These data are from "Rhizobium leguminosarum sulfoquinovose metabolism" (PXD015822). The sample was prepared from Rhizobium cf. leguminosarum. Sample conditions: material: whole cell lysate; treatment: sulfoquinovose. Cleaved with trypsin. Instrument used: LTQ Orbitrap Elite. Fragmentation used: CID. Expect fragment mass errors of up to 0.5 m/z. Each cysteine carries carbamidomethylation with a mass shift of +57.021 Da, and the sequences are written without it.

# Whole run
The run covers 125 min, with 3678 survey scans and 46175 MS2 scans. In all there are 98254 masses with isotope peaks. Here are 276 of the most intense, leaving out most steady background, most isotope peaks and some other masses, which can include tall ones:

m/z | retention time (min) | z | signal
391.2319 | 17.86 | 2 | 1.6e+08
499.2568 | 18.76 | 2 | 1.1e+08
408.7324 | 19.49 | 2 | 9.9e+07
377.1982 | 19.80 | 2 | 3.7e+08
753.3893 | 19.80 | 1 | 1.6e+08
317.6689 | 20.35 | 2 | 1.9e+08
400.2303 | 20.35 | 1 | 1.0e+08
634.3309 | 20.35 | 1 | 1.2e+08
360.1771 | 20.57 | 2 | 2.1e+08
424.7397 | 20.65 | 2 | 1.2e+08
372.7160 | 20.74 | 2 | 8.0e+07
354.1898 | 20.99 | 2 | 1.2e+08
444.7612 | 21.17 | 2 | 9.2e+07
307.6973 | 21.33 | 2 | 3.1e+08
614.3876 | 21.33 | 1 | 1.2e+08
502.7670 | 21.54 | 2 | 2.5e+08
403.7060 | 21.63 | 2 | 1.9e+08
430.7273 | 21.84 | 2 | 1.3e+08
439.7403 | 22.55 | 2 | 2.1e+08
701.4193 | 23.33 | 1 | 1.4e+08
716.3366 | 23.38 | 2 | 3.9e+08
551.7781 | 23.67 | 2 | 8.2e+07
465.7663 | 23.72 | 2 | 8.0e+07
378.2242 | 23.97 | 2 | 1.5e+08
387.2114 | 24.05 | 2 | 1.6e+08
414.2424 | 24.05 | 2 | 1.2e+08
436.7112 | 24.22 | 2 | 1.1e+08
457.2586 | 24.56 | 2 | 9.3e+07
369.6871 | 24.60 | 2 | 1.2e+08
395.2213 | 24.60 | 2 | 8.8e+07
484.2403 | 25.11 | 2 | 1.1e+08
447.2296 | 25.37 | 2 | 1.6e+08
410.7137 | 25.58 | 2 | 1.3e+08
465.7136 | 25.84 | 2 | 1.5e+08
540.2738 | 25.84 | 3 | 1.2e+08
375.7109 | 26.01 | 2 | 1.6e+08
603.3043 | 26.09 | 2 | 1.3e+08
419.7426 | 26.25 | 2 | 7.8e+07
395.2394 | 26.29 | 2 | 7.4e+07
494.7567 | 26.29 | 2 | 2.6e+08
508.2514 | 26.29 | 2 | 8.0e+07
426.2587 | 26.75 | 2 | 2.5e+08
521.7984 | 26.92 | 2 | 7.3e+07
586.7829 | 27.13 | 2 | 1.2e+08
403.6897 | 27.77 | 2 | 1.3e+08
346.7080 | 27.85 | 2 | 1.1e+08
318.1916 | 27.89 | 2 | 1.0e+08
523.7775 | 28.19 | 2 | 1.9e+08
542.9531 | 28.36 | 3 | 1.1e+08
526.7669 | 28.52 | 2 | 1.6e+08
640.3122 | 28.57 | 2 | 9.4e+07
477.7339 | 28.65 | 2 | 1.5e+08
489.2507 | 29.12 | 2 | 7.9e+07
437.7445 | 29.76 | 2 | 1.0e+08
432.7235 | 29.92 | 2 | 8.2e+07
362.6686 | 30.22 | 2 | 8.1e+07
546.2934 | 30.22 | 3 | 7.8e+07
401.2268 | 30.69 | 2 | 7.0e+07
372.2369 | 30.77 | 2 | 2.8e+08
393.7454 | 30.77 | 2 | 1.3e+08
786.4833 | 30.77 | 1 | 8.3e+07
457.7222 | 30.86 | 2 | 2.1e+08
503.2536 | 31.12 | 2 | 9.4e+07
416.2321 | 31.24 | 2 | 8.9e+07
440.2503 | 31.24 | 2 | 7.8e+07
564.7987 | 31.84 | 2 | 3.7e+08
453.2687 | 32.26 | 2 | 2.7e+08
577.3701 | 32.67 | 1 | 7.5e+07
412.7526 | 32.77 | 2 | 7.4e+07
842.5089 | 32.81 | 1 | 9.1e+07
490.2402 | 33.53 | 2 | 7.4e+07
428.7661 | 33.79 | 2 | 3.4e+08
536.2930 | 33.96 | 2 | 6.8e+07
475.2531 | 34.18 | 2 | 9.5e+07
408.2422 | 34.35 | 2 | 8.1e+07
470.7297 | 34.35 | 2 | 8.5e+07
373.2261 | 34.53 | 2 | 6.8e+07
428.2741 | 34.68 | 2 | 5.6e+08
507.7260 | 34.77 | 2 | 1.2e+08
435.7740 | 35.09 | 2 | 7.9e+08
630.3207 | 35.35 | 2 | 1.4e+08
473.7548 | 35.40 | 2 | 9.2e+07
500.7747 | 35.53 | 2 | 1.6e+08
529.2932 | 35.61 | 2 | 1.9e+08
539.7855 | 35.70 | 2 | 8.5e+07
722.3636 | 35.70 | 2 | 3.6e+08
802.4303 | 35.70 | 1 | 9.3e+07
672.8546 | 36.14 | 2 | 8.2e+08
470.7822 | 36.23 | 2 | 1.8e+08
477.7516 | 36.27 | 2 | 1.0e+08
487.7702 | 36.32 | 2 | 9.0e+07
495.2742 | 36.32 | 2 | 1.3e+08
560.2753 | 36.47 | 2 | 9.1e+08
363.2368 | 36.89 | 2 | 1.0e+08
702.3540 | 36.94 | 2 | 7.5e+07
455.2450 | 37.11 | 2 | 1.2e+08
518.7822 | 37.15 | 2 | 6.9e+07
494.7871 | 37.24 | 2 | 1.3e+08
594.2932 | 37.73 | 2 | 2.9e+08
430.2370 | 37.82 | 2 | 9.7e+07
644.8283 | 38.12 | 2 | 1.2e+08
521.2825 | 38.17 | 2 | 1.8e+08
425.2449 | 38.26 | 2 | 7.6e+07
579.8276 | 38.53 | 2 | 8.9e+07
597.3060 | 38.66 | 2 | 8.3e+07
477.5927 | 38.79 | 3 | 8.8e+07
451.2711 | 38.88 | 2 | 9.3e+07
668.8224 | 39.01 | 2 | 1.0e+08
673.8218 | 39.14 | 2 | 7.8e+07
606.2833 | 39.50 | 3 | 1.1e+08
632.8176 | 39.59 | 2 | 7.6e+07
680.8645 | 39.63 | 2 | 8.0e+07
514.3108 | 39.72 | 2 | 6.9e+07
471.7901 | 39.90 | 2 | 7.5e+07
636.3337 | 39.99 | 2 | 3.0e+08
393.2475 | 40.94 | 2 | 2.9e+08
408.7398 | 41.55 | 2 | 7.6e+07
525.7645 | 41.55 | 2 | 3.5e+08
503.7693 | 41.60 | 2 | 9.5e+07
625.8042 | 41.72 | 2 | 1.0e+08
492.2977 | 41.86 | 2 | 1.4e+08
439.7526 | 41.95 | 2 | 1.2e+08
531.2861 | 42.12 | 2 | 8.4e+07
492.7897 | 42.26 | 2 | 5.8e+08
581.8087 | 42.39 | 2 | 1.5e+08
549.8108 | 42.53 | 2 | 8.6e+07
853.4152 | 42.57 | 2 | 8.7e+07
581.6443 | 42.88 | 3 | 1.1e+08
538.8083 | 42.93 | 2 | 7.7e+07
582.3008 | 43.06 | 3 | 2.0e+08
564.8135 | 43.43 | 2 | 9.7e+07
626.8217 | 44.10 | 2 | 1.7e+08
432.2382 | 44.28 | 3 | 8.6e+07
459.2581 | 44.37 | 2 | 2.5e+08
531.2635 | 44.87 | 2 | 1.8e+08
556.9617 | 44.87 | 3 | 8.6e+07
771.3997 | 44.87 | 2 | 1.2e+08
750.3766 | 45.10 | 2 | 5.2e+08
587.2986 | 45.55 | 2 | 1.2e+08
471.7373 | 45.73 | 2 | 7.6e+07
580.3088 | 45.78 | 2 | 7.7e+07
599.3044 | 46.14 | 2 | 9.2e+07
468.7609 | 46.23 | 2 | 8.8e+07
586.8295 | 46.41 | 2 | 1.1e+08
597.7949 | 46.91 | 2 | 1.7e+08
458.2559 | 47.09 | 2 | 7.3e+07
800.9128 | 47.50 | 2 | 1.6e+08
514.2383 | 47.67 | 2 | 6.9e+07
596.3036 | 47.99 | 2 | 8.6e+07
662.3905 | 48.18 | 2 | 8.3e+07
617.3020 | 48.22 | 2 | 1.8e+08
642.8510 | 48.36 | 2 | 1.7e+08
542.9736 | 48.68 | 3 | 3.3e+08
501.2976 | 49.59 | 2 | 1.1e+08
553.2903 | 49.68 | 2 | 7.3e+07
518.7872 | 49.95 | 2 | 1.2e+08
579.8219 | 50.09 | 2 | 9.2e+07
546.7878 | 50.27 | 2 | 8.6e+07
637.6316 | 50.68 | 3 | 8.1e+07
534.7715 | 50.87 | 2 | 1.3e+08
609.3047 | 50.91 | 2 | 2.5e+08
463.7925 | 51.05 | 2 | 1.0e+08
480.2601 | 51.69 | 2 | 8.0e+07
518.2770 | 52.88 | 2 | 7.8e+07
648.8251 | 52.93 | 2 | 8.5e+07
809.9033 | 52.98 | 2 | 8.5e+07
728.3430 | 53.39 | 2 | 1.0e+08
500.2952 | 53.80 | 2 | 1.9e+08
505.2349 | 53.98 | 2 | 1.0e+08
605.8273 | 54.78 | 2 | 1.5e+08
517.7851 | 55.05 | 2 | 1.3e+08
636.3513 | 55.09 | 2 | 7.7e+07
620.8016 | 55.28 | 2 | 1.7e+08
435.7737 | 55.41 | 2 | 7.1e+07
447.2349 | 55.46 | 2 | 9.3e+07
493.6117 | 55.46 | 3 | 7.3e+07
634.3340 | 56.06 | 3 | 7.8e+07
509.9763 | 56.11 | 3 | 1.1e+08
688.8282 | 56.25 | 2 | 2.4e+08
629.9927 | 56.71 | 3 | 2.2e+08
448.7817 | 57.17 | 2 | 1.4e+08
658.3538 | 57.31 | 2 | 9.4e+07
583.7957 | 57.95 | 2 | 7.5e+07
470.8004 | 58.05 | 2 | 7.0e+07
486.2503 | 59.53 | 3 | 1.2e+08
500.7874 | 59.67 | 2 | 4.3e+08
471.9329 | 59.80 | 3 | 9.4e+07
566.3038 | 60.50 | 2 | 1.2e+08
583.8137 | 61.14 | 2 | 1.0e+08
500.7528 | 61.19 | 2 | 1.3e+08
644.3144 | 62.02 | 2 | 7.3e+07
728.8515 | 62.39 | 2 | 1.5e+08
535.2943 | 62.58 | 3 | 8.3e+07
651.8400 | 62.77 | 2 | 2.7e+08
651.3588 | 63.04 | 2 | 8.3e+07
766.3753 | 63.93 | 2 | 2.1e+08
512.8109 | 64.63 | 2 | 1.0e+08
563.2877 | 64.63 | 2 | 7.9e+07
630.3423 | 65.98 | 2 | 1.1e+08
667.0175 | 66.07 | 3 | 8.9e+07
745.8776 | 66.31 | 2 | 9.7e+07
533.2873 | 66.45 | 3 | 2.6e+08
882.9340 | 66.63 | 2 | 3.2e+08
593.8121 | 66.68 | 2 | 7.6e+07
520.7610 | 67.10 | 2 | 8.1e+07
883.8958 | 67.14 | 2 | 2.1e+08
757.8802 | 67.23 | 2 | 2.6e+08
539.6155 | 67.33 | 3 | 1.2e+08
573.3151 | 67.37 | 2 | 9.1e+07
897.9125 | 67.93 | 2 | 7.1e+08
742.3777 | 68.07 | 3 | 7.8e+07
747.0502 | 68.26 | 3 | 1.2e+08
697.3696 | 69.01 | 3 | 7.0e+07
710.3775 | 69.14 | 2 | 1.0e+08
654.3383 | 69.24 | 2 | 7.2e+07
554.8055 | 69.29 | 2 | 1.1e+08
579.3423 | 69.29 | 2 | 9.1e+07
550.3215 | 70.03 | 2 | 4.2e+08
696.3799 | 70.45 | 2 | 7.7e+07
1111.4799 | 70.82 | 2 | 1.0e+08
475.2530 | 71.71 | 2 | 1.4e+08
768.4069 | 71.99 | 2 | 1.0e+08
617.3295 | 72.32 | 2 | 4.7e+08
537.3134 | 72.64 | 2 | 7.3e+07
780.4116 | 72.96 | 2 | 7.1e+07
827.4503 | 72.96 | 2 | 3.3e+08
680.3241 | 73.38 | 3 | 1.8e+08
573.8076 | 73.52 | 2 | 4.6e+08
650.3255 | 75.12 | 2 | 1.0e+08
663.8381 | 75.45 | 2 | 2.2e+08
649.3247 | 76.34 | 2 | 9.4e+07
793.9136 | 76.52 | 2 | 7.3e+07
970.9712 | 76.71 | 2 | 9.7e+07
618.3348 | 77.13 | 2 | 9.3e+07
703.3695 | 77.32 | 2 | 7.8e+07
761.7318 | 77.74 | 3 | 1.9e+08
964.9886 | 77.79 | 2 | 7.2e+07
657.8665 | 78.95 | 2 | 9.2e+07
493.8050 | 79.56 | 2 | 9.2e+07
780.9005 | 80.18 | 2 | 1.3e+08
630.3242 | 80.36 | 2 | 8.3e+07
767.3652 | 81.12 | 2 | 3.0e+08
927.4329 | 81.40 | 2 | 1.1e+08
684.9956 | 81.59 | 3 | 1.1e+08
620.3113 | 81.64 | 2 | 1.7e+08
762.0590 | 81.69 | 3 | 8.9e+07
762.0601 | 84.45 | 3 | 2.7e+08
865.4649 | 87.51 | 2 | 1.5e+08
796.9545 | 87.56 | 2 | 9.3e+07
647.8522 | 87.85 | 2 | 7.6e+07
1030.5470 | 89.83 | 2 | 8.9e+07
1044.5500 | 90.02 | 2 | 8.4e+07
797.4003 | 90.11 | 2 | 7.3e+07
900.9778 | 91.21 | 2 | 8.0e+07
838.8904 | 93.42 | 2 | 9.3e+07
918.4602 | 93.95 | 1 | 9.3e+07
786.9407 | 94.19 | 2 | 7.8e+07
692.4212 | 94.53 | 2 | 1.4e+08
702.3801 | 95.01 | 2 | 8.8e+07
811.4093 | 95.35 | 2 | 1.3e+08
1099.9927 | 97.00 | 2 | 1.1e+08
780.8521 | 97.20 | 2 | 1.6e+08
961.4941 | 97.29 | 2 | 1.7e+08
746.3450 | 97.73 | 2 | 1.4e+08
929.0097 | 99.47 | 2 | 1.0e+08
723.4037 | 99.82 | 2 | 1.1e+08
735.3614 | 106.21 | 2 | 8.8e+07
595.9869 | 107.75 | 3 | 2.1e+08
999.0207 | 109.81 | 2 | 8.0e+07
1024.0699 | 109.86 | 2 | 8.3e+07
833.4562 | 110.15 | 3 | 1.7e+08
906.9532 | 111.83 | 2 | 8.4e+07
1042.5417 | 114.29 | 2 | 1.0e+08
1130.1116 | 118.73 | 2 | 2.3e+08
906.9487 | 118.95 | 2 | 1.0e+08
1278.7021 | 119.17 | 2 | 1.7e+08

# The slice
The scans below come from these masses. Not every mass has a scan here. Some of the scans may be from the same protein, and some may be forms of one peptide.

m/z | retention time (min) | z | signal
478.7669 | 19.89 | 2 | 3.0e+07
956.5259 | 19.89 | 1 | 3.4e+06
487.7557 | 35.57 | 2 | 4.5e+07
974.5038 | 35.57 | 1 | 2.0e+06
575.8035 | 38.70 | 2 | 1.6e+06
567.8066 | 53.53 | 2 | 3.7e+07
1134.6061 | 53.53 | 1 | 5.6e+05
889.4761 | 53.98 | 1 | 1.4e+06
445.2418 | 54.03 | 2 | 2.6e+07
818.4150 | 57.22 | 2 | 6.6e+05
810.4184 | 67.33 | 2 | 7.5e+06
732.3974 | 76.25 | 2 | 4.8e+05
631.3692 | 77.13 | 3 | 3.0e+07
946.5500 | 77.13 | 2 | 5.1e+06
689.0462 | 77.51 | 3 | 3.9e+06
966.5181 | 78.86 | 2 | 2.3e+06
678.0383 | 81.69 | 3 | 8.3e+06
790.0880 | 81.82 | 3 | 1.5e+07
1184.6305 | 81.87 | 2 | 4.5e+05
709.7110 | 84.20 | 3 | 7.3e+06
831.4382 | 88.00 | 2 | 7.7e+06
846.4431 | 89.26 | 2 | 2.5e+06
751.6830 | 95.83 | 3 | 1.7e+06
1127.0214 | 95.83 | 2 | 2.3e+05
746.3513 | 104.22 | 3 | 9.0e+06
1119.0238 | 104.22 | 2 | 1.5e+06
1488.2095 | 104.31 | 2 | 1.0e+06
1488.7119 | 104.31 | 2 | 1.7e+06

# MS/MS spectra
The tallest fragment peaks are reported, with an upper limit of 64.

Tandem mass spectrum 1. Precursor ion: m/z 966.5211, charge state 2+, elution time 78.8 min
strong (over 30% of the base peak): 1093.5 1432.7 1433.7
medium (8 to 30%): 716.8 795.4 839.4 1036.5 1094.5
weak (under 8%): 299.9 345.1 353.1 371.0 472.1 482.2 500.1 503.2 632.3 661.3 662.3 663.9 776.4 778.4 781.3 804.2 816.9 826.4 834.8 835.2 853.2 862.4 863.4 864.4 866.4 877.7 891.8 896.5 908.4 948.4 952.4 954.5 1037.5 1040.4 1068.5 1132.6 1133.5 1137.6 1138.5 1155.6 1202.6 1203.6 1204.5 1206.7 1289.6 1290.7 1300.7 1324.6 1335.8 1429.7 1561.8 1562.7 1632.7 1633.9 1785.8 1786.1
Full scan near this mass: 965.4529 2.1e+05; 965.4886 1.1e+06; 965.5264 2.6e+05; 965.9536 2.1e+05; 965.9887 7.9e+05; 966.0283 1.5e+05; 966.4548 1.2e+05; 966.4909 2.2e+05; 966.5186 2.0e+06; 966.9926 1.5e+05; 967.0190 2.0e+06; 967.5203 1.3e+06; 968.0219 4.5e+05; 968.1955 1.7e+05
Proposed sequence: SIVAEPEIGQIYEGTVVK, probability 99%
Annotation: y13 = 1432.7, y10 = 1093.5, y13 iso1 = 1433.7, y13^2 = 716.8, y10 iso1 = 1094.5, y7 = 795.4, b8 = 839.4, y9 = 1036.5, y11 = 1206.7, y16^2 = 866.4, y14 = 1561.8, y15^2 = 816.9, b5 = 500.1, b5-H2O = 482.2, y15 = 1632.7, y8 = 908.4, b11 = 1137.6, b13 = 1429.7, y14 iso1 = 1562.7, y9 iso1 = 1037.5, b4-H2O = 353.1, y5 = 503.2, b9 = 896.5, b11 iso1 = 1138.5, b12 = 1300.7, y15 iso1 = 1633.9, y3 = 345.1, y12 = 1335.8, y6 = 632.3, y7-NH3 = 778.4, b4 = 371.0, b17 = 1785.8

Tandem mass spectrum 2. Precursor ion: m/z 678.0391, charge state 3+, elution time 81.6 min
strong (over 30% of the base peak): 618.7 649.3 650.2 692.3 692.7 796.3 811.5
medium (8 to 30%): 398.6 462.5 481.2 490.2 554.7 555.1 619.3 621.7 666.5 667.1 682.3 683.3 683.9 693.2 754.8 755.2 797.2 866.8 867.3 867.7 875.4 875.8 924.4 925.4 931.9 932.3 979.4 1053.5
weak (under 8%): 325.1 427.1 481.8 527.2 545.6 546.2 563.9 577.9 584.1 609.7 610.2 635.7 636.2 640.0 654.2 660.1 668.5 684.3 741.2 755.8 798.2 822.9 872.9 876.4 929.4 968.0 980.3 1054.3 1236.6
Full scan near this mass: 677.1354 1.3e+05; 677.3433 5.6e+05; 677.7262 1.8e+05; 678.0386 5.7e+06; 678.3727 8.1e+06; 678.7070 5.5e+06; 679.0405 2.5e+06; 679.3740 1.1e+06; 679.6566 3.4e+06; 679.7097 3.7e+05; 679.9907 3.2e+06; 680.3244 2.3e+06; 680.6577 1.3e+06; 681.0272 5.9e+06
Proposed sequence: AIRPMLPTVEQFPYTLR, probability 99%
Annotation: y5 = 649.3, b12^2 = 692.3, y6 = 796.3, b11^2 = 618.7, y5 iso1 = 650.2, b10^2 = 555.1, b12-H2O^2 = 683.3, y6 iso1 = 797.2, b6 = 682.3, y7 = 924.4, b9-H2O^2 = 481.2, y8 = 1053.5, b9 = 979.4, b9^2 = 490.2, y6^2 = 398.6, y7 iso1 = 925.4, b15^2 = 872.9, y8^2 = 527.2, b11 = 1236.6, b9 iso1 = 980.3, y5^2 = 325.1, b16^2 = 929.4, y8 iso1 = 1054.3

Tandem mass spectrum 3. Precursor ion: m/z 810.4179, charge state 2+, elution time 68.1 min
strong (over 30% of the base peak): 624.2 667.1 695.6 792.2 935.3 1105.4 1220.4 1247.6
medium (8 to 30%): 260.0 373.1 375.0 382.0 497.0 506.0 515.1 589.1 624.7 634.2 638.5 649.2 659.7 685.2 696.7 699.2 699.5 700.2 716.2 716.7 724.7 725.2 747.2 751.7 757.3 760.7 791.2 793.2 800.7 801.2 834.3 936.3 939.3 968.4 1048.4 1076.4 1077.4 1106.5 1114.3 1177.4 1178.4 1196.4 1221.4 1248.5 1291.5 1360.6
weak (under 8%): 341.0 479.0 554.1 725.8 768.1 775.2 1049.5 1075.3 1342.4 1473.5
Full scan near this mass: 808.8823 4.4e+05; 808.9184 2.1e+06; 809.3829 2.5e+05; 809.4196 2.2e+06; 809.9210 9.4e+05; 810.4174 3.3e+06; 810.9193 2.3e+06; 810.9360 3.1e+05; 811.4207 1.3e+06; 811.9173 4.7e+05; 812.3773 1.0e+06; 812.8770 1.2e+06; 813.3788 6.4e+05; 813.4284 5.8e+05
Proposed sequence: VAGTADGITSLQMDIK, probability 99%
Annotation: y8 = 935.3, y11 = 1220.4, y10 = 1105.4, b8-H2O = 667.1, y5 = 634.2, y7 = 834.3, y14^2 = 725.2, precursor-H2O^2 = 801.2, y4 = 506.0, y12 = 1291.5, y8 iso1 = 936.3, y11 iso1 = 1221.4, y15^2 = 760.7, b11-H2O = 968.4, b6 = 515.1, y9 = 1048.4, b8 = 685.2, b14 = 1360.6, y6 = 747.2, y10 iso1 = 1106.5, b6-H2O = 497.0, y2 = 260.0, b12 = 1114.3, y3 = 375.0, b5-H2O = 382.0, b9-H2O = 768.1, b15 = 1473.5, b7-H2O = 554.1, y9 iso1 = 1049.5, b14-H2O = 1342.4

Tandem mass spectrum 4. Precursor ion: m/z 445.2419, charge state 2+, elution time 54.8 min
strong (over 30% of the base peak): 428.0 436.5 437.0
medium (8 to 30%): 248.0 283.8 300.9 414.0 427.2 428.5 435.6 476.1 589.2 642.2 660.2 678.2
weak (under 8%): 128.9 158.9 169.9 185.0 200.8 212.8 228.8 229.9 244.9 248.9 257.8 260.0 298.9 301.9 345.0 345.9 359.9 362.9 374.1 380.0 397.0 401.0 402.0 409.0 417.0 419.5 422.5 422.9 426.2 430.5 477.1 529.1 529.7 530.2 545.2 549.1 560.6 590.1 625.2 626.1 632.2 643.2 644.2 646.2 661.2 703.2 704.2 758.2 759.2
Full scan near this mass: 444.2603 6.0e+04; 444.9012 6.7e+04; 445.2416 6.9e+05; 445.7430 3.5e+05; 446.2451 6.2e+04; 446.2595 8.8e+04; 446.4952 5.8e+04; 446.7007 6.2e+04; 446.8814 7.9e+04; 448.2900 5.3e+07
Proposed sequence: WNILDTK, probability 99%
Annotation: precursor-H2O^2 = 436.5, precursor-NH3^2 = 437.0, y2 = 248.0, y5 = 589.2, b5 = 642.2, b2 = 300.9, y4 = 476.1, b2-NH3 = 283.8, b3 = 414.0, b5-NH3 = 625.2, y5 iso1 = 590.1, b5 iso1 = 643.2, y6 = 703.2, y3-H2O = 345.0, b5-NH3 iso1 = 626.1, b3-NH3 = 397.0, y6 iso1 = 704.2, y4 iso1 = 477.1

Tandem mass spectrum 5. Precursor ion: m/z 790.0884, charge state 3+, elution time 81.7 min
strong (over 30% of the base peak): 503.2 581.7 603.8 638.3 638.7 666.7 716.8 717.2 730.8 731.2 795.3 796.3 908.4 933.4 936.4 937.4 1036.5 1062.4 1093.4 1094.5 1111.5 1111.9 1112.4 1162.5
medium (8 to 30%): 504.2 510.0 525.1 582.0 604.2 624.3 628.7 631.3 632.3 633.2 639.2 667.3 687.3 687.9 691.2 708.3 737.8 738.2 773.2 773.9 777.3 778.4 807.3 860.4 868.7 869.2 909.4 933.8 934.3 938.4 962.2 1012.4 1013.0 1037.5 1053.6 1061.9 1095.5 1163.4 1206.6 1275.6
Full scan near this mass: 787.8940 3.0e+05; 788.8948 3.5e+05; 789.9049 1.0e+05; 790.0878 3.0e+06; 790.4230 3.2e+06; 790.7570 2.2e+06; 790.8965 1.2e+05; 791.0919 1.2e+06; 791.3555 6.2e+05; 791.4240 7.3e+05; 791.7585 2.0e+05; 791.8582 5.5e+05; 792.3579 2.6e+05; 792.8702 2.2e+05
Relative to scan 1, the neutral mass is about 436.22 Da heavier. Recurring here: scan 1's y5, y6, y7, y8, y9, y10, y11 and y13^2. Shifted by that mass: that scan's b4 to 807.3 (b7 here), b5 to 936.4 (b8 here), b8 to 1275.6 (b11 here).
Proposed sequence: WIHSIVAEPEIGQIYEGTVVK, probability 99%
Annotation: y13^2 = 716.8, b8 = 936.4, b11^2 = 638.3, y7 = 795.3, y10 = 1093.4, b13^2 = 730.8, b20^2 = 1111.9, y8 = 908.4, b8 iso1 = 937.4, y9 = 1036.5, y10 iso1 = 1094.5, y5 = 503.2, b12^2 = 666.7, y7 iso1 = 796.3, b19^2 = 1062.4, b10^2 = 581.7, y11^2 = 603.8, b16^2 = 933.4, b10 = 1162.5, b15^2 = 869.2, y6 = 632.3, y8 iso1 = 909.4, y7-H2O = 777.3, b18^2 = 1012.4, b10 iso1 = 1163.4, y9 iso1 = 1037.5, b11 = 1275.6, y5 iso1 = 504.2, y11 = 1206.6, y6 iso1 = 633.2, b7 = 807.3

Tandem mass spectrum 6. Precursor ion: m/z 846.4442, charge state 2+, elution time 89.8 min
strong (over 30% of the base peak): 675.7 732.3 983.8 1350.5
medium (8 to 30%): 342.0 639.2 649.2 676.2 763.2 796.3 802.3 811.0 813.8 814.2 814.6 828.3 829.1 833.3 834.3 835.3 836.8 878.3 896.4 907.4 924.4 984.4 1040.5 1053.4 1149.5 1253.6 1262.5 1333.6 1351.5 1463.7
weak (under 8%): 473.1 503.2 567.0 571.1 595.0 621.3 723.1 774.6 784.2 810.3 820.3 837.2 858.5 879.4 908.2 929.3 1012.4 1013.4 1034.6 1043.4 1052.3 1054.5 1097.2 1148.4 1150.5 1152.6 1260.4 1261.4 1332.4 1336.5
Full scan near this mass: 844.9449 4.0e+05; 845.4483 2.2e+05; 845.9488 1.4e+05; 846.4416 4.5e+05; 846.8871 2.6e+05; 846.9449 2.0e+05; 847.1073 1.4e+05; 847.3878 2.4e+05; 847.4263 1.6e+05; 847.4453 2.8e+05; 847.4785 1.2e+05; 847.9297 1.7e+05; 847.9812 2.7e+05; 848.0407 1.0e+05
Relative to scan 2, this peptide measures about 340.22 Da lighter. The peaks in common include scan 2's y5, y6, y7 and y8. Shifted by that mass: that scan's b6 to 342.0 (b3 here), b9 to 639.2 (b6 here), b11 to 896.4 (b8 here).
Proposed sequence: PMLPTVEQFPYTLR, probability 99%
Annotation: y11 = 1350.5, y11^2 = 675.7, y12^2 = 732.3, y5 = 649.2, y8 = 1053.4, y6 = 796.3, b8-H2O = 878.3, y11 iso1 = 1351.5, b3 = 342.0, y7-NH3 = 907.4, y7 = 924.4, b6 = 639.2, y11-NH3 = 1333.6, y12 = 1463.7, b8 = 896.4, y10 = 1253.6, y7-NH3 iso1 = 908.2, b6-H2O = 621.3, y8 iso1 = 1054.5, b9 = 1043.4, y9 = 1152.6, precursor-H2O^2 = 837.2

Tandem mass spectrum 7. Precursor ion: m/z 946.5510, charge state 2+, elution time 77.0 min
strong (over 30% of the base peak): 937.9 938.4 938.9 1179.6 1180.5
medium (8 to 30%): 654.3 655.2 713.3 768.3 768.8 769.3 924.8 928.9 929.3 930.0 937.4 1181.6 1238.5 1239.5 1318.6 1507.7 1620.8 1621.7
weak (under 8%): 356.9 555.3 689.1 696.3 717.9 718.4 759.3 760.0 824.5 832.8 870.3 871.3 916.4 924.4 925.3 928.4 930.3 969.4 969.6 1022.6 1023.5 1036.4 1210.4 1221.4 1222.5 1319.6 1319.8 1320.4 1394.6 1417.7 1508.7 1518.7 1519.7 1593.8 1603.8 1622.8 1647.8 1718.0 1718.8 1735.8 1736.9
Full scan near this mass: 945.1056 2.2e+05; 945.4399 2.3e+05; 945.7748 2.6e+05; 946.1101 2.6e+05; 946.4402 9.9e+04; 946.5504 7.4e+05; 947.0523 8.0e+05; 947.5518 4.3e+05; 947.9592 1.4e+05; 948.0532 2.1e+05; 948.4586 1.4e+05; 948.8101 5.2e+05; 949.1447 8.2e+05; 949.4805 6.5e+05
Proposed sequence: NLETVRPIVSEVGLLPR, probability 99%
Annotation: precursor-NH3^2 = 938.4, y11 = 1179.6, y11 iso1 = 1180.5, y14^2 = 768.3, b11 = 1238.5, y6 = 654.3, b15 = 1620.8, b6 = 713.3, precursor-H2O^2 = 937.4, b15 iso1 = 1621.7, y12-NH3 = 1318.6, b11 iso1 = 1239.5, b14 = 1507.7, y6 iso1 = 655.2, b13 = 1394.6, b14 iso1 = 1508.7, b9 = 1022.6, y13^2 = 717.9, y14-NH3 = 1518.7, y8 = 870.3, y14-H2O^2 = 759.3, y9 = 969.4, y14-NH3 iso1 = 1519.7, y5 = 555.3, b6-NH3 = 696.3, b16 iso1 = 1718.8, b3 = 356.9, b15-NH3 = 1603.8, y8 iso1 = 871.3, b16 = 1718.0, b9 iso1 = 1023.5, y15-NH3 = 1647.8, y13-NH3 = 1417.7

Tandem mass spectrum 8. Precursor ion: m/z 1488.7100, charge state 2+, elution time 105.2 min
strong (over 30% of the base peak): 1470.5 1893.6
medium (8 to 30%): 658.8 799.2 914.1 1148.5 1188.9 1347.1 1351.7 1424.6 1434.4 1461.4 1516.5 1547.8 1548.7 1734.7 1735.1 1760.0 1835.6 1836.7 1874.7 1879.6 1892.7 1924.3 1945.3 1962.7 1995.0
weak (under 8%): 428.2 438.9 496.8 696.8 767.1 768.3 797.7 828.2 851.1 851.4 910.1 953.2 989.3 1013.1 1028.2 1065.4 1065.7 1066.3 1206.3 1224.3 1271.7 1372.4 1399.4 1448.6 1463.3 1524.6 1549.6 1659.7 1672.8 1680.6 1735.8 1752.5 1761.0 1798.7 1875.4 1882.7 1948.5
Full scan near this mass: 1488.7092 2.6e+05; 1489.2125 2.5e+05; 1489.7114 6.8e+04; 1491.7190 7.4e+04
Proposed sequence: GETQAIVVATLGTGEDEQYVDSLTGMYK as its M+1 isotope, probability 90%
Annotation: y17 = 1892.7, y15 = 1734.7, y16 = 1835.6, y16 iso1 = 1836.7, y7 = 799.2, y22^2 = 1188.9, y17-H2O = 1874.7, y13 = 1548.7, b19 = 1962.7, y8 = 914.1, y24-H2O^2 = 1271.7, b11-H2O = 1065.4, y13 iso1 = 1549.6, b13-NH3 = 1224.3, b10-NH3 = 953.2, b16-H2O = 1524.6, b9-H2O = 851.4, y14-H2O = 1659.7

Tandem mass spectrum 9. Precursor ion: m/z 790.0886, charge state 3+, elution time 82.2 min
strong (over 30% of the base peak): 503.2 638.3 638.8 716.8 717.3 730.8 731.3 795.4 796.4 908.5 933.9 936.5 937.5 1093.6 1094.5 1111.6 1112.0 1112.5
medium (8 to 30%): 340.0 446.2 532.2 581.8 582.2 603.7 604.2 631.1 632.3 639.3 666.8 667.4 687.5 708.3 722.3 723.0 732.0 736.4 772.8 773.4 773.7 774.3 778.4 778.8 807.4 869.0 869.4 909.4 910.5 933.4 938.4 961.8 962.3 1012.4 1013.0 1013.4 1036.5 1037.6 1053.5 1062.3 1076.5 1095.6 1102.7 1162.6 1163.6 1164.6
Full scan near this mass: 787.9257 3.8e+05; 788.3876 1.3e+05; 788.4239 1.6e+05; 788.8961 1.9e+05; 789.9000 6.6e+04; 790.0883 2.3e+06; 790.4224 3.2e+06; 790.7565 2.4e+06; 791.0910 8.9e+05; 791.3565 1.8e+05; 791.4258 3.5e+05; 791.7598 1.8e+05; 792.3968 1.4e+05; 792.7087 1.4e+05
Same precursor as scan 5. The peaks in common include scan 5's y5, y6, y7, y8, y9, y10, y11^2 and y13^2.
Proposed sequence: WIHSIVAEPEIGQIYEGTVVK, probability 99%
Annotation: y13^2 = 716.8, b8 = 936.5, y10 = 1093.6, y7 = 795.4, b13^2 = 730.8, b20^2 = 1112.0, y8 = 908.5, b16^2 = 933.9, b11^2 = 638.3, y10 iso1 = 1094.5, b8 iso1 = 937.5, y7 iso1 = 796.4, y5 = 503.2, b10 = 1162.6, b10^2 = 581.8, y6 = 632.3, b15^2 = 869.4, y11^2 = 603.7, y8 iso1 = 909.4, b12^2 = 666.8, y9 = 1036.5, y7-NH3 or b14-H2O^2 = 778.4, b6 = 736.4, y9 iso1 = 1037.6, b18^2 = 1012.4, b10 iso1 = 1163.6, b19^2 = 1062.3, b7 = 807.4, y4 = 446.2, y10-NH3 = 1076.5, b20-H2O^2 = 1102.7

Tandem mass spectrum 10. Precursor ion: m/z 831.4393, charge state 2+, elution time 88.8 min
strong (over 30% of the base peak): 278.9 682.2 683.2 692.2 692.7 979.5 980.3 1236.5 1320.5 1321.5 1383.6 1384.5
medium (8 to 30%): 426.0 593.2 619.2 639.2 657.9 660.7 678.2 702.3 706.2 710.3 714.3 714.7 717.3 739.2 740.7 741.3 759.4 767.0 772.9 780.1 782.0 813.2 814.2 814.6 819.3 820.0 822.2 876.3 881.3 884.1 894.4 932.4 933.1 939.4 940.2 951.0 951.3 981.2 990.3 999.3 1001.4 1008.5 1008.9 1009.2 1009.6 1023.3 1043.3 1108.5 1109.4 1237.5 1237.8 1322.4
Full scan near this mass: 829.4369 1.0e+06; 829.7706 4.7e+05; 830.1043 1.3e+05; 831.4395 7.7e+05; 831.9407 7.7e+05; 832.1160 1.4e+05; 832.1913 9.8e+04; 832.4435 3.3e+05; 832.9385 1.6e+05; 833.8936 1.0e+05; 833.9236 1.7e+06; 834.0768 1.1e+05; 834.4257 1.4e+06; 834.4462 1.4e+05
Compared with scan 2, the neutral mass is about 370.23 Da lighter. Recurring here: that scan's b6, b9, b11 and b12^2. Shifted by that mass: that scan's y5 to 278.9 (y2 here), y6 to 426.0 (y3 here).
Proposed sequence: AIRPMLPTVEQFPY, probability 99%
Annotation: b12 = 1383.6, b12 iso1 = 1384.5, b12^2 = 692.2, b6 = 682.2, y2 = 278.9, y8 = 980.3, b9 = 979.5, y11 = 1321.5, b11 = 1236.5, b10 = 1108.5, y8 iso1 = 981.2, b10 iso1 = 1109.4, precursor-H2O^2 = 822.2, y12^2 = 739.2, b11 iso1 = 1237.5, y11 iso1 = 1322.4, y3 = 426.0

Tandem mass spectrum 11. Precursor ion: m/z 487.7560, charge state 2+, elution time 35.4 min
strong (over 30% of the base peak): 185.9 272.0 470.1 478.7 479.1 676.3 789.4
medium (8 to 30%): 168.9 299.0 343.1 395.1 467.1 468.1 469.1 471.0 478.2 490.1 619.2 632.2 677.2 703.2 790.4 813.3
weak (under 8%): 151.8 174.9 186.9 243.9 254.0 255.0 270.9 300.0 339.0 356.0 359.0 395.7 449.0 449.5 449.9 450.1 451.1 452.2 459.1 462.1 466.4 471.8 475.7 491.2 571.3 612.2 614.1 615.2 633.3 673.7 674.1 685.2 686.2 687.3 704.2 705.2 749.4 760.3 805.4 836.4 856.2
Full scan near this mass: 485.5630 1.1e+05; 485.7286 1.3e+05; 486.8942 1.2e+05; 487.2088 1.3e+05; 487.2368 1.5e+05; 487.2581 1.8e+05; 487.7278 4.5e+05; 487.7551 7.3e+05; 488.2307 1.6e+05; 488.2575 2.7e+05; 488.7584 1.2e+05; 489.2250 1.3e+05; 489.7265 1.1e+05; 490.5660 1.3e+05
Proposed sequence: GQLGEFAPR, probability 99%
Annotation: y6 = 676.3, y7 = 789.4, precursor-H2O^2 = 479.1, b2 = 185.9, y2 = 272.0, b3 = 299.0, y3 = 343.1, b7 = 703.2, y5 = 619.2, b6 = 632.2, y4 = 490.1, b2-NH3 = 168.9, y7^2 = 395.1, y6 iso1 = 677.2, b5-H2O = 467.1, y7 iso1 = 790.4, b4 = 356.0, b7-NH3 = 686.2, y1 = 174.9, y2-NH3 = 255.0, b6-NH3 = 615.2, b7 iso1 = 704.2, b7-H2O = 685.2, y8^2 = 459.1, b4-NH3 = 339.0, b6 iso1 = 633.3, y4 iso1 = 491.2, b6-H2O = 614.1, y2-H2O = 254.0, b7-NH3 iso1 = 687.3

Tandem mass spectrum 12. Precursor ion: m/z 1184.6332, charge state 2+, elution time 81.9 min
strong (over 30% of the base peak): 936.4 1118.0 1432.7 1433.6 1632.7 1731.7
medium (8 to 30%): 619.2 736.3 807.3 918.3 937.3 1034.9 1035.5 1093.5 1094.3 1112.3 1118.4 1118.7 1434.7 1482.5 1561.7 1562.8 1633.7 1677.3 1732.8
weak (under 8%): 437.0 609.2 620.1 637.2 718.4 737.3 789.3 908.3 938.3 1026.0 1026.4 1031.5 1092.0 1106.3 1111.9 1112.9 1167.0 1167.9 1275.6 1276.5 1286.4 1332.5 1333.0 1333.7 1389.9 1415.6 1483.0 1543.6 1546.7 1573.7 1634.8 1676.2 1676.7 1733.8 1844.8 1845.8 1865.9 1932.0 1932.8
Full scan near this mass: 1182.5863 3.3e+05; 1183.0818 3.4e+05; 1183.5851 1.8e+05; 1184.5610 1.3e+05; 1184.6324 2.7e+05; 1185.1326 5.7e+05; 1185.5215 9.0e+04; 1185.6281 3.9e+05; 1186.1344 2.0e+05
Same neutral mass as scan 9, in a different charge state and at about the same time. The peaks in common include scan 9's b6, b7, b8 and y10.
Proposed sequence: WIHSIVAEPEIGQIYEGTVVK, probability 99%
Annotation: y13 = 1432.7, y13 iso1 = 1433.6, b8 = 936.4, y16 = 1731.7, y15 = 1632.7, y15 iso1 = 1633.7, y16 iso1 = 1732.8, b8 iso1 = 937.3, y14 = 1561.7, y19^2 = 1035.5, b8-H2O = 918.3, y14 iso1 = 1562.8, b6 = 736.3, b5-H2O = 619.2, y10 = 1093.5, b7 = 807.3, y10 iso1 = 1094.3, b5 = 637.2, b6 iso1 = 737.3, y14-H2O = 1543.6, b11 = 1275.6, y17 = 1844.8, y18 = 1932.0, b14 = 1573.7, b3 = 437.0, b12 = 1332.5, y13-NH3 = 1415.6, b7-H2O = 789.3, b11 iso1 = 1276.5, b6-H2O = 718.4, y17 iso1 = 1845.8, a5 = 609.2, y19-H2O^2 = 1026.0, b16 = 1865.9

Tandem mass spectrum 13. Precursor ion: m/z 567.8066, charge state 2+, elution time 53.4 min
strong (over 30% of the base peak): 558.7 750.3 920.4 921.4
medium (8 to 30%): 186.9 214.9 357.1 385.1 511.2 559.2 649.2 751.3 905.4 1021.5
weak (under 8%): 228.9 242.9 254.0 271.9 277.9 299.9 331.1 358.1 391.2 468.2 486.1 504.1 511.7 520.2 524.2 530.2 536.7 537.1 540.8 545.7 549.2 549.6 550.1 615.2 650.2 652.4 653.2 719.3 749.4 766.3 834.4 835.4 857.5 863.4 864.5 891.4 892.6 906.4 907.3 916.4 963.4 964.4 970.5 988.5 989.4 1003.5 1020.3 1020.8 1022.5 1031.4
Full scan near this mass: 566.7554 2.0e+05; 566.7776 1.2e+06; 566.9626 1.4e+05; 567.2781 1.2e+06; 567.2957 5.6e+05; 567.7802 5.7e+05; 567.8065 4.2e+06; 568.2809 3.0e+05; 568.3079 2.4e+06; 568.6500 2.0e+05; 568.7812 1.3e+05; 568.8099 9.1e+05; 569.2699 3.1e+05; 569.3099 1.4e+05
Proposed sequence: ITGITEEIMK, probability 99%
Annotation: y8 = 920.4, precursor-H2O^2 = 558.7, y6 = 750.3, y8 iso1 = 921.4, y6 iso1 = 751.3, a4 = 357.1, y9 = 1021.5, b2 = 214.9, y9^2 = 511.2, b4 = 385.1, a2 = 186.9, y5 = 649.2, y9 iso1 = 1022.5, y7 = 863.4, b3-H2O = 254.0, b9 = 988.5, b8 = 857.5, b6 = 615.2, y2 = 277.9, b5-H2O = 468.2, y4 = 520.2, b9 iso1 = 989.4, y5 iso1 = 650.2, y9-H2O = 1003.5, b9-H2O = 970.5, y3 = 391.2, b5 = 486.1, y7 iso1 = 864.5

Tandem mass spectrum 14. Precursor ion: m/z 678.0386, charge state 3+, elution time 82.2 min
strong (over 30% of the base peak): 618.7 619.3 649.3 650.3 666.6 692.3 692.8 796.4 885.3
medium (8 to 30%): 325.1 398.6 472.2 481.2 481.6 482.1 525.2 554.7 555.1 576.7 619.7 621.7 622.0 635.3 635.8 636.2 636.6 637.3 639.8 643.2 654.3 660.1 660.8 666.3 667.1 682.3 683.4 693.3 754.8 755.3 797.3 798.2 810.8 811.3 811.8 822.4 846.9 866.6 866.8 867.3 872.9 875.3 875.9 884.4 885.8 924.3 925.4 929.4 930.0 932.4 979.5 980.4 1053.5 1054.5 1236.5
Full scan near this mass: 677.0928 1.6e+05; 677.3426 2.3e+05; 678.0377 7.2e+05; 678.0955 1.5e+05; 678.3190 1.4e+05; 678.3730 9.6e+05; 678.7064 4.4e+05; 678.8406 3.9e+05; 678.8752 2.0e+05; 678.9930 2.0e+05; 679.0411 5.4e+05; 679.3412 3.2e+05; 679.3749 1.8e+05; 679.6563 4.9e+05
Same precursor as scan 2. Shared peaks include scan 2's b10^2, b11^2, b12^2, b15^2, b16^2, y5, y6 and y8.
Proposed sequence: AIRPMLPTVEQFPYTLR, probability 99%
Annotation: y5 = 649.3, b12^2 = 692.3, y6 = 796.4, b11^2 = 618.7, y5 iso1 = 650.3, b10^2 = 555.1, y6 iso1 = 797.3, b6 = 682.3, y9^2 = 576.7, y7 or y15^2 = 924.3, y8 = 1053.5, b9 = 979.5, y8 iso1 = 1054.5, b16^2 = 929.4, b15^2 = 872.9, b14^2 = 822.4

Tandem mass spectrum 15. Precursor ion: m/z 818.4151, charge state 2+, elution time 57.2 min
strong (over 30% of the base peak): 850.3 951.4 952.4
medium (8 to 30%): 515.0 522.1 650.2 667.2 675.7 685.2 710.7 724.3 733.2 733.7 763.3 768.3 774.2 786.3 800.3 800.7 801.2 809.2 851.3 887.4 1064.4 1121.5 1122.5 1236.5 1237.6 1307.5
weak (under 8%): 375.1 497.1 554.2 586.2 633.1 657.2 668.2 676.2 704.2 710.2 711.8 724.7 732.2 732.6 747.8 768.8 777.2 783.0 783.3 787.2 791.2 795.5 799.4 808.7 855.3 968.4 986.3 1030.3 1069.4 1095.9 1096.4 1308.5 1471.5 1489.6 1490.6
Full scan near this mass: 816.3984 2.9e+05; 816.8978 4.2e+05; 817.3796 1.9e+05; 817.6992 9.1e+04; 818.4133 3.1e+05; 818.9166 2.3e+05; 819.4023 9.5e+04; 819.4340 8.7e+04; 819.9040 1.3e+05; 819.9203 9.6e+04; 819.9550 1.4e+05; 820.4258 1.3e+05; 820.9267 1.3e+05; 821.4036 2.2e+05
Compared with scan 3, this peptide measures about 15.99 Da heavier. The peaks in common include scan 3's b6, b8 and y3. Moved by the same mass: scan 3's b15 to 1489.6, y4 to 522.1, y5 to 650.2, y6 to 763.3, y7 to 850.3.
Proposed sequence: VAGTADGITSLQM[Oxidation]DIK, probability 99%
Annotation: y8 = 951.4, y7 = 850.3, y8 iso1 = 952.4, b8-H2O = 667.2, y10 = 1121.5, y5 = 650.2, y11 = 1236.5, y14^2 = 733.2, b9 = 786.3, b8 = 685.2, b9-H2O = 768.3, y14-H2O^2 = 724.3, y9 = 1064.4, y10 iso1 = 1122.5, y6 = 763.3, y7 iso1 = 851.3, precursor-H2O^2 = 809.2, y11 iso1 = 1237.6, y12 = 1307.5, b6 = 515.0, y4 = 522.1, b12-H2O = 1096.4, b11-H2O = 968.4, b15-H2O = 1471.5, b15 = 1489.6, a8 = 657.2, b6-H2O = 497.1, y15^2 = 768.8, y12 iso1 = 1308.5, b8-H2O iso1 = 668.2, b10-H2O = 855.3, b7-H2O = 554.2, b9 iso1 = 787.2, y5-NH3 = 633.1, b11 = 986.3, y3 = 375.1, b15 iso1 = 1490.6

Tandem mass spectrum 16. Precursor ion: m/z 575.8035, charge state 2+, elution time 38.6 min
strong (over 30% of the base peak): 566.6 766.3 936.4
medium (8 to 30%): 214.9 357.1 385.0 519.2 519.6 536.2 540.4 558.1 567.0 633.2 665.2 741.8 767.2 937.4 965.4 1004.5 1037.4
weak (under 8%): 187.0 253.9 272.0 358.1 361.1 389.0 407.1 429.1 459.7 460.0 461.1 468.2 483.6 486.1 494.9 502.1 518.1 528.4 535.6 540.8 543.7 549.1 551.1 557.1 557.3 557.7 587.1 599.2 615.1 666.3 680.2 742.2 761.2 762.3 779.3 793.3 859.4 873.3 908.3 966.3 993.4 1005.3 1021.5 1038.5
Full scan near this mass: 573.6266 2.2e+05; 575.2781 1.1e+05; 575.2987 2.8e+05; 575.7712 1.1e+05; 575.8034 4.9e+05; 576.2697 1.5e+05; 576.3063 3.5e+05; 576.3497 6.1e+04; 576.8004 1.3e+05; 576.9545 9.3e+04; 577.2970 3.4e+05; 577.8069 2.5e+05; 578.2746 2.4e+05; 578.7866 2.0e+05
Compared with scan 13, this peptide measures about 15.99 Da heavier. Shared peaks include that scan's b2, b4 and b5. Moved by the same mass: scan 13's b9 to 1004.5, y3 to 407.1, y4 to 536.2, y5 to 665.2, y6 to 766.3.
Proposed sequence: ITGITEEIM[Oxidation]K, probability 99%
Annotation: y6 = 766.3, y8 = 936.4, precursor-H2O^2 = 566.6, a4 = 357.1, y8 iso1 = 937.4, y6 iso1 = 767.2, y5 = 665.2, b2 = 214.9, b4 = 385.0, y9 = 1037.4, y4 = 536.2, b9 = 1004.5, y9^2 = 519.6, a2 = 187.0, y5 iso1 = 666.3, b3 = 272.0, b5-H2O = 468.2, b5 = 486.1, y9 iso1 = 1038.5, y3 = 407.1, y4-H2O = 518.1

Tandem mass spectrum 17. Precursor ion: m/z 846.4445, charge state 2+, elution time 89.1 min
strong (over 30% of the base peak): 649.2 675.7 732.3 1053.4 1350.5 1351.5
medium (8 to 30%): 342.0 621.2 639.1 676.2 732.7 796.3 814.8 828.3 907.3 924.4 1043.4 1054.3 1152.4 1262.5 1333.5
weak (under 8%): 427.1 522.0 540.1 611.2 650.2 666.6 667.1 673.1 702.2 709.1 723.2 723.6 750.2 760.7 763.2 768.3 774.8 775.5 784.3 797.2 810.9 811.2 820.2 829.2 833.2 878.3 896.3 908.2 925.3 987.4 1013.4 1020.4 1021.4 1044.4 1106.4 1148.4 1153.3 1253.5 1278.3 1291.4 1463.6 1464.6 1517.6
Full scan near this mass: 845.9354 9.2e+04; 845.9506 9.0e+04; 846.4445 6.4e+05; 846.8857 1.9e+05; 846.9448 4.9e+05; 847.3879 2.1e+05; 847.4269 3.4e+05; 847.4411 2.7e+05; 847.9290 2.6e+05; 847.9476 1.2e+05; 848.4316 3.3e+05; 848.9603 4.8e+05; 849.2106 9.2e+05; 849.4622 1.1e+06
Same precursor as scan 6. Shared peaks include scan 6's y7, y8, y9, y10, y11, y11^2, y12 and y12^2.
Proposed sequence: PMLPTVEQFPYTLR, probability 99%
Annotation: y11 = 1350.5, y11^2 = 675.7, y11 iso1 = 1351.5, y8 = 1053.4, y12^2 = 732.3, y5 = 649.2, b3 = 342.0, y7 = 924.4, y6 = 796.3, y8 iso1 = 1054.3, b9 = 1043.4, b6-H2O = 621.2, y7-NH3 = 907.3, y9 = 1152.4, b6 = 639.1, y11-NH3 = 1333.5, y5 iso1 = 650.2, y12 iso1 = 1464.6, y7 iso1 = 925.3, b8-H2O = 878.3, y12 = 1463.6, b8 = 896.3, y6 iso1 = 797.2, b9 iso1 = 1044.4, b7 = 768.3, b5 = 540.1, b13 = 1517.6, b7-H2O = 750.2, y10 = 1253.5, y7-NH3 iso1 = 908.2, a6 = 611.2, y9 iso1 = 1153.3

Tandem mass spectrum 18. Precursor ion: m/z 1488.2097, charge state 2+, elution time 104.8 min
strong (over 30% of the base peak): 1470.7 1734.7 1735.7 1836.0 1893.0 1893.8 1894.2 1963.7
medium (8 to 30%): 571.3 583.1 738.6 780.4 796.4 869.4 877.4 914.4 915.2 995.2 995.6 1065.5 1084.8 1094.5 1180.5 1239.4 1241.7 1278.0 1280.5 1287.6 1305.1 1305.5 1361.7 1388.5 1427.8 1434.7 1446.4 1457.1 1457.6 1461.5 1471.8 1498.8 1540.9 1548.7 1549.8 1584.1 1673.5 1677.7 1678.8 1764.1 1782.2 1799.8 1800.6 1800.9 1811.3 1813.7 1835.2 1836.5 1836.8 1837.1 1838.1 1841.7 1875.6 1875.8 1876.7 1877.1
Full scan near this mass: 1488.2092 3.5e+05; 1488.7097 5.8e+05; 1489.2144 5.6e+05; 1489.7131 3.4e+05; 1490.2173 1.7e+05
Proposed sequence: GETQAIVVATLGTGEDEQYVDSLTGMYK, probability 90%
Annotation: y17 = 1893.0, y17 iso1 = 1893.8, y16 = 1836.0, y15 iso1 = 1735.7, y15 = 1734.7, y17-NH3 = 1875.8, y8 = 914.4, b11-H2O = 1065.5, y17-NH3 iso1 = 1876.7, y13 = 1548.7, b18 = 1799.8, y13 iso1 = 1549.8, y14 iso1 = 1678.8, y8 iso1 = 915.2, y11-NH3 = 1287.6, b13 = 1241.7, y9-H2O = 995.6, b9 = 869.4, y14 = 1677.7, b15 = 1427.8, b8-H2O = 780.4

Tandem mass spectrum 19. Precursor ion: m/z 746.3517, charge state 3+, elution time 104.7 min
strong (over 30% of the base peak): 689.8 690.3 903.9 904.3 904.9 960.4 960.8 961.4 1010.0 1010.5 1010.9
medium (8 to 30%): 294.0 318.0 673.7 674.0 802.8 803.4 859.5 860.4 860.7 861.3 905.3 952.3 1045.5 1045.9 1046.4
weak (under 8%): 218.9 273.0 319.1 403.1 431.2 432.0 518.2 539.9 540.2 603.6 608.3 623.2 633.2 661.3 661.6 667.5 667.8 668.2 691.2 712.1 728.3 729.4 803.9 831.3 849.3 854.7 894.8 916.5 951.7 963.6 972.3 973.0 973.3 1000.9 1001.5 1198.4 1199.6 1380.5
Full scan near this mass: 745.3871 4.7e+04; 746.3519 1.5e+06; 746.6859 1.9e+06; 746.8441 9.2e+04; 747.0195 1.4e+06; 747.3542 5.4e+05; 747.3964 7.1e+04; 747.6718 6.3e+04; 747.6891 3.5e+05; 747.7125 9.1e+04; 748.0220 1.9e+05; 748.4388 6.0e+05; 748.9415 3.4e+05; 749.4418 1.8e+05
Proposed sequence: FAVLSDILGDEDHLGDMDFK, probability 99%
Annotation: y17^2 = 960.8, y16^2 = 904.3, y18^2 = 1010.5, y12^2 = 689.8, y15^2 = 860.4, y14^2 = 802.8, y19^2 = 1045.5, y18^3 = 674.0, b3 = 318.0, b8 = 859.5, y2 = 294.0, b18^2 = 972.3, b2 = 218.9, y11^2 = 661.3, b6 = 633.2, b4 = 431.2, b7-H2O = 728.3, b5 = 518.2, y10^2 = 603.6, y18-H2O^2 = 1000.9, y6 = 712.1, b16^2 = 849.3, y16-H2O^2 = 894.8, y4 = 540.2, b9 = 916.5

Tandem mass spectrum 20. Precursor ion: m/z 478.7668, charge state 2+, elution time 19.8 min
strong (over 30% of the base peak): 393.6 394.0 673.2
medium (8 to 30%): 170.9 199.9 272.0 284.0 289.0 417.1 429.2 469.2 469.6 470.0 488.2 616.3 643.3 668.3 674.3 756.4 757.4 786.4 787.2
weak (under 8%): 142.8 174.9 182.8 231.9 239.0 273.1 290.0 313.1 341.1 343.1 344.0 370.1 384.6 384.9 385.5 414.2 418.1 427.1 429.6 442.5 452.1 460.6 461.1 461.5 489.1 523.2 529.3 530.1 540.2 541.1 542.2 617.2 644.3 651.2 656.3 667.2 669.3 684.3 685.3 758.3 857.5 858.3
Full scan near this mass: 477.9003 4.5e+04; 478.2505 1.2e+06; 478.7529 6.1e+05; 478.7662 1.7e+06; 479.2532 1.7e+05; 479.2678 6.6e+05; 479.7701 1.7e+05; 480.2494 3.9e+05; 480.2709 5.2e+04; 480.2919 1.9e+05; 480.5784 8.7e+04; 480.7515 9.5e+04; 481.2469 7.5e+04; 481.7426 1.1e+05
Proposed sequence: VALGQAQGGR, probability 99%
Annotation: y8^2 = 393.6, y7 = 673.2, y5 = 488.2, y8 = 786.4, precursor-H2O^2 = 469.6, y4 = 417.1, y3 = 289.0, b5 = 469.2, b2 = 170.9, y7 iso1 = 674.3, y9^2 = 429.2, b3 = 284.0, y6 = 616.3, y8 iso1 = 787.2, y3-NH3 = 272.0, b7 = 668.3, b6 = 540.2, b5-NH3 = 452.1, a4 = 313.1, y5 iso1 = 489.1, y6 iso1 = 617.2, y7-NH3 = 656.3, b6-NH3 = 523.2, b4 = 341.1, b7-NH3 = 651.2, b7 iso1 = 669.3, y1 = 174.9, y9 = 857.5, b6 iso1 = 541.1, y4 iso1 = 418.1

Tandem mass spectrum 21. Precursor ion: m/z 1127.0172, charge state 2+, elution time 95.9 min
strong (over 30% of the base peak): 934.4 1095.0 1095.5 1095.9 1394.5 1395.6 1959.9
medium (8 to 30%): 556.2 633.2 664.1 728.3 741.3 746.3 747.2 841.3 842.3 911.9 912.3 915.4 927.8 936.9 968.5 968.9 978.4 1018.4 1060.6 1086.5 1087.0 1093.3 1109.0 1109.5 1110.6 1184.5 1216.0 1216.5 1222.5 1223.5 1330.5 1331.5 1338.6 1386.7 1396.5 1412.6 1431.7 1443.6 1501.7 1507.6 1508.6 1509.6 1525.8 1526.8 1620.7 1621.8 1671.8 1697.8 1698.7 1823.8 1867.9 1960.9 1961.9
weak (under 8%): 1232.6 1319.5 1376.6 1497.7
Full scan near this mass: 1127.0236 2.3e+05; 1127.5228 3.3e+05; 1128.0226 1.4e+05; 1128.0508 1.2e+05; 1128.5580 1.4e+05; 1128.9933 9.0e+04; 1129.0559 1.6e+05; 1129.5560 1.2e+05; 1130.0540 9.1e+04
Against scan 19, this peptide measures about 15.99 Da heavier. Recurring here: that scan's b6. Shifted by that mass, divided by the ion's charge: scan 19's y4 to 556.2, y16^2 to 911.9, y17^2 to 968.5.
Proposed sequence: FAVLSDILGDEDHLGDM[Oxidation]DFK, probability 99%
Annotation: y12 = 1394.5, y12 iso1 = 1395.6, b18 = 1959.9, y13 = 1507.6, b16 = 1697.8, y8 = 978.4, y13 iso1 = 1508.6, b7-H2O or y6 = 728.3, y10 = 1222.5, b14 = 1525.8, b7 = 746.3, b18 iso1 = 1960.9, b16 iso1 = 1698.7, y7 = 841.3, y9 = 1093.3, y16^2 = 911.9, y17^2 = 968.5, y10 iso1 = 1223.5, b6 = 633.2, b13 = 1412.6, y4 = 556.2, b7 iso1 = 747.2, y14 = 1620.7, y12-H2O = 1376.6, y11-H2O = 1319.5, a14 = 1497.7

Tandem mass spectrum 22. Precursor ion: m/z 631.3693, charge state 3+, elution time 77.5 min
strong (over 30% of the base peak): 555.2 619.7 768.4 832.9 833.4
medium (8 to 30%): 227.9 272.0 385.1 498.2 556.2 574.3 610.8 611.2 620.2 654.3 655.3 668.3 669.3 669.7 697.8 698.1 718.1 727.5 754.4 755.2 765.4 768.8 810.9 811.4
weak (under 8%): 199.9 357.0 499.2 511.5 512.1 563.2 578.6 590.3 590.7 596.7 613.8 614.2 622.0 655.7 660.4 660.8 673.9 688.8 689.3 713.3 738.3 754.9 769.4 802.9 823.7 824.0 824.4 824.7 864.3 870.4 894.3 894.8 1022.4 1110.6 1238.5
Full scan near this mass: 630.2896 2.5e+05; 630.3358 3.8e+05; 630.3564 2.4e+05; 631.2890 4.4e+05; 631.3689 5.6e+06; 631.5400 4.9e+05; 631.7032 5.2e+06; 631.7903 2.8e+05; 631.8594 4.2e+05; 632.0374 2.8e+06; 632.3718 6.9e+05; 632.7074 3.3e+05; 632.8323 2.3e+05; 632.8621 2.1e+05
Same neutral mass as scan 7, at another charge. Recurring here: that scan's b6, b9, b11, y5, y6, y8, y13^2 and y14^2.
Proposed sequence: NLETVRPIVSEVGLLPR, probability 99%
Annotation: y15^2 = 832.9, y5 = 555.2, b11^2 = 619.7, y14^2 = 768.4, b12^2 = 669.3, b13^2 = 697.8, b11-H2O^2 = 610.8, y6 = 654.3, y4 = 498.2, b14^2 = 754.4, y5 iso1 = 556.2, b15^2 = 811.4, y3 = 385.1, b2 = 227.9, y12^2 = 668.3, y13^2 = 718.1, y6 iso1 = 655.3, y2 = 272.0, b3 = 357.0, b11 = 1238.5, a2 = 199.9, y11^2 = 590.3, b6 = 713.3, b9 = 1022.4, y4 iso1 = 499.2, y8 = 870.4, b13-H2O^2 = 688.8

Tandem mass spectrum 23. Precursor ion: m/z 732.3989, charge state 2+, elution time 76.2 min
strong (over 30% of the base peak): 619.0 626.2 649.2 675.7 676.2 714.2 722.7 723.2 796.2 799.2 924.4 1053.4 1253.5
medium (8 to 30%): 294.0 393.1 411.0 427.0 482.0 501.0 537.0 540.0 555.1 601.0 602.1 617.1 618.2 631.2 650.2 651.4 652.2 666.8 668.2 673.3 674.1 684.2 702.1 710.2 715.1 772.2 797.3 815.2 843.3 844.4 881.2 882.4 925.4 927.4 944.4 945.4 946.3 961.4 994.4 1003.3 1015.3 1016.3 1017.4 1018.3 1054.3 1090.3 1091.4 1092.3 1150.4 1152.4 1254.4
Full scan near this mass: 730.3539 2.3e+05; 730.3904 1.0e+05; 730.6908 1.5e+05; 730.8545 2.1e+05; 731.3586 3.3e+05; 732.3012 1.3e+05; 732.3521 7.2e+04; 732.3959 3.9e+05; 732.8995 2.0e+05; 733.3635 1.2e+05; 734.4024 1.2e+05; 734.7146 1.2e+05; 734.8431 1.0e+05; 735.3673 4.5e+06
Against scan 6, this peptide measures about 228.09 Da lighter. Recurring here: that scan's y5, y6, y7, y8, y9, y10 and y11^2. Moved by the same mass: that scan's b6 to 411.0 (b4 here), b8 to 668.2 (b6 here), b9 to 815.2 (b7 here).
Proposed sequence: LPTVEQFPYTLR, probability 99%
Annotation: y5 = 649.2, y11^2 = 675.7, y8 = 1053.4, precursor-H2O^2 = 723.2, y6 = 796.2, y7 = 924.4, y10 = 1253.5, y9 = 1152.4, y8 iso1 = 1054.3, b5 = 540.0, y7 iso1 = 925.4, b7 = 815.2, b6 = 668.2, y10 iso1 = 1254.4, y5-H2O = 631.2, b4-H2O = 393.1, b3-H2O = 294.0, b4 = 411.0

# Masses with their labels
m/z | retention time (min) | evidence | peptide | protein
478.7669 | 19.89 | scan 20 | VALGQAQGGR | pnp
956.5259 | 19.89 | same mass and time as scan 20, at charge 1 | VALGQAQGGR | pnp
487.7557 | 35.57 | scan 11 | GQLGEFAPR | pnp
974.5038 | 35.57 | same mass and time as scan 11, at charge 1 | GQLGEFAPR | pnp
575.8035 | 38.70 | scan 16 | ITGITEEIM[Oxidation]K | pnp
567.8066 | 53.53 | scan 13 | ITGITEEIMK | pnp
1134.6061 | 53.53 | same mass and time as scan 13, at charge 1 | ITGITEEIMK | pnp
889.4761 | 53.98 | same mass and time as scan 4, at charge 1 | WNILDTK | pnp
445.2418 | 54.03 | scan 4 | WNILDTK | pnp
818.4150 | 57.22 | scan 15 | VAGTADGITSLQM[Oxidation]DIK | pnp
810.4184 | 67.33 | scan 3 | VAGTADGITSLQMDIK | pnp
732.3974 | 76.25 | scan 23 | LPTVEQFPYTLR | pnp
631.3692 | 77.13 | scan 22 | NLETVRPIVSEVGLLPR | pnp
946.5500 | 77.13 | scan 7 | NLETVRPIVSEVGLLPR | pnp
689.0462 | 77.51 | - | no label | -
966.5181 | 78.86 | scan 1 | SIVAEPEIGQIYEGTVVK | pnp
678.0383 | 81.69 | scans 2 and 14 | AIRPMLPTVEQFPYTLR | pnp
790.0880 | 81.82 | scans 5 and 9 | WIHSIVAEPEIGQIYEGTVVK | pnp
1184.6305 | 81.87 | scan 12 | WIHSIVAEPEIGQIYEGTVVK | pnp
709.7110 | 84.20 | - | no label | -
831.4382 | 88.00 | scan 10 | AIRPMLPTVEQFPY | pnp
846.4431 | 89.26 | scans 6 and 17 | PMLPTVEQFPYTLR | pnp
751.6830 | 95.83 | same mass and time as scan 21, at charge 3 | FAVLSDILGDEDHLGDM[Oxidation]DFK | pnp
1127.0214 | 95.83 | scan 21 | FAVLSDILGDEDHLGDM[Oxidation]DFK | pnp
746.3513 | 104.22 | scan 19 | FAVLSDILGDEDHLGDMDFK | pnp
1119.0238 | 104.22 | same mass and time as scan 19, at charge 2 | FAVLSDILGDEDHLGDMDFK | pnp
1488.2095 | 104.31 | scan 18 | GETQAIVVATLGTGEDEQYVDSLTGMYK | pnp
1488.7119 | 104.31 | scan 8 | GETQAIVVATLGTGEDEQYVDSLTGMYK as its M+1 isotope | pnp

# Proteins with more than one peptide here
- Scans 1, 2, 3, 4, 5, 6, 7, 8, 9, 10, 11, 12, 13, 14, 15, 16, 17, 18, 19, 20, 21, 22 and 23: 14 peptides of Polyribonucleotide nucleotidyltransferase (pnp, A0A7Y2RA07, Rhizobium laguerreae). These scans cover residues 308-314, 321-337, 347-374, 411-427, 476-531, 547-555 and 612-632 of its 712 residues.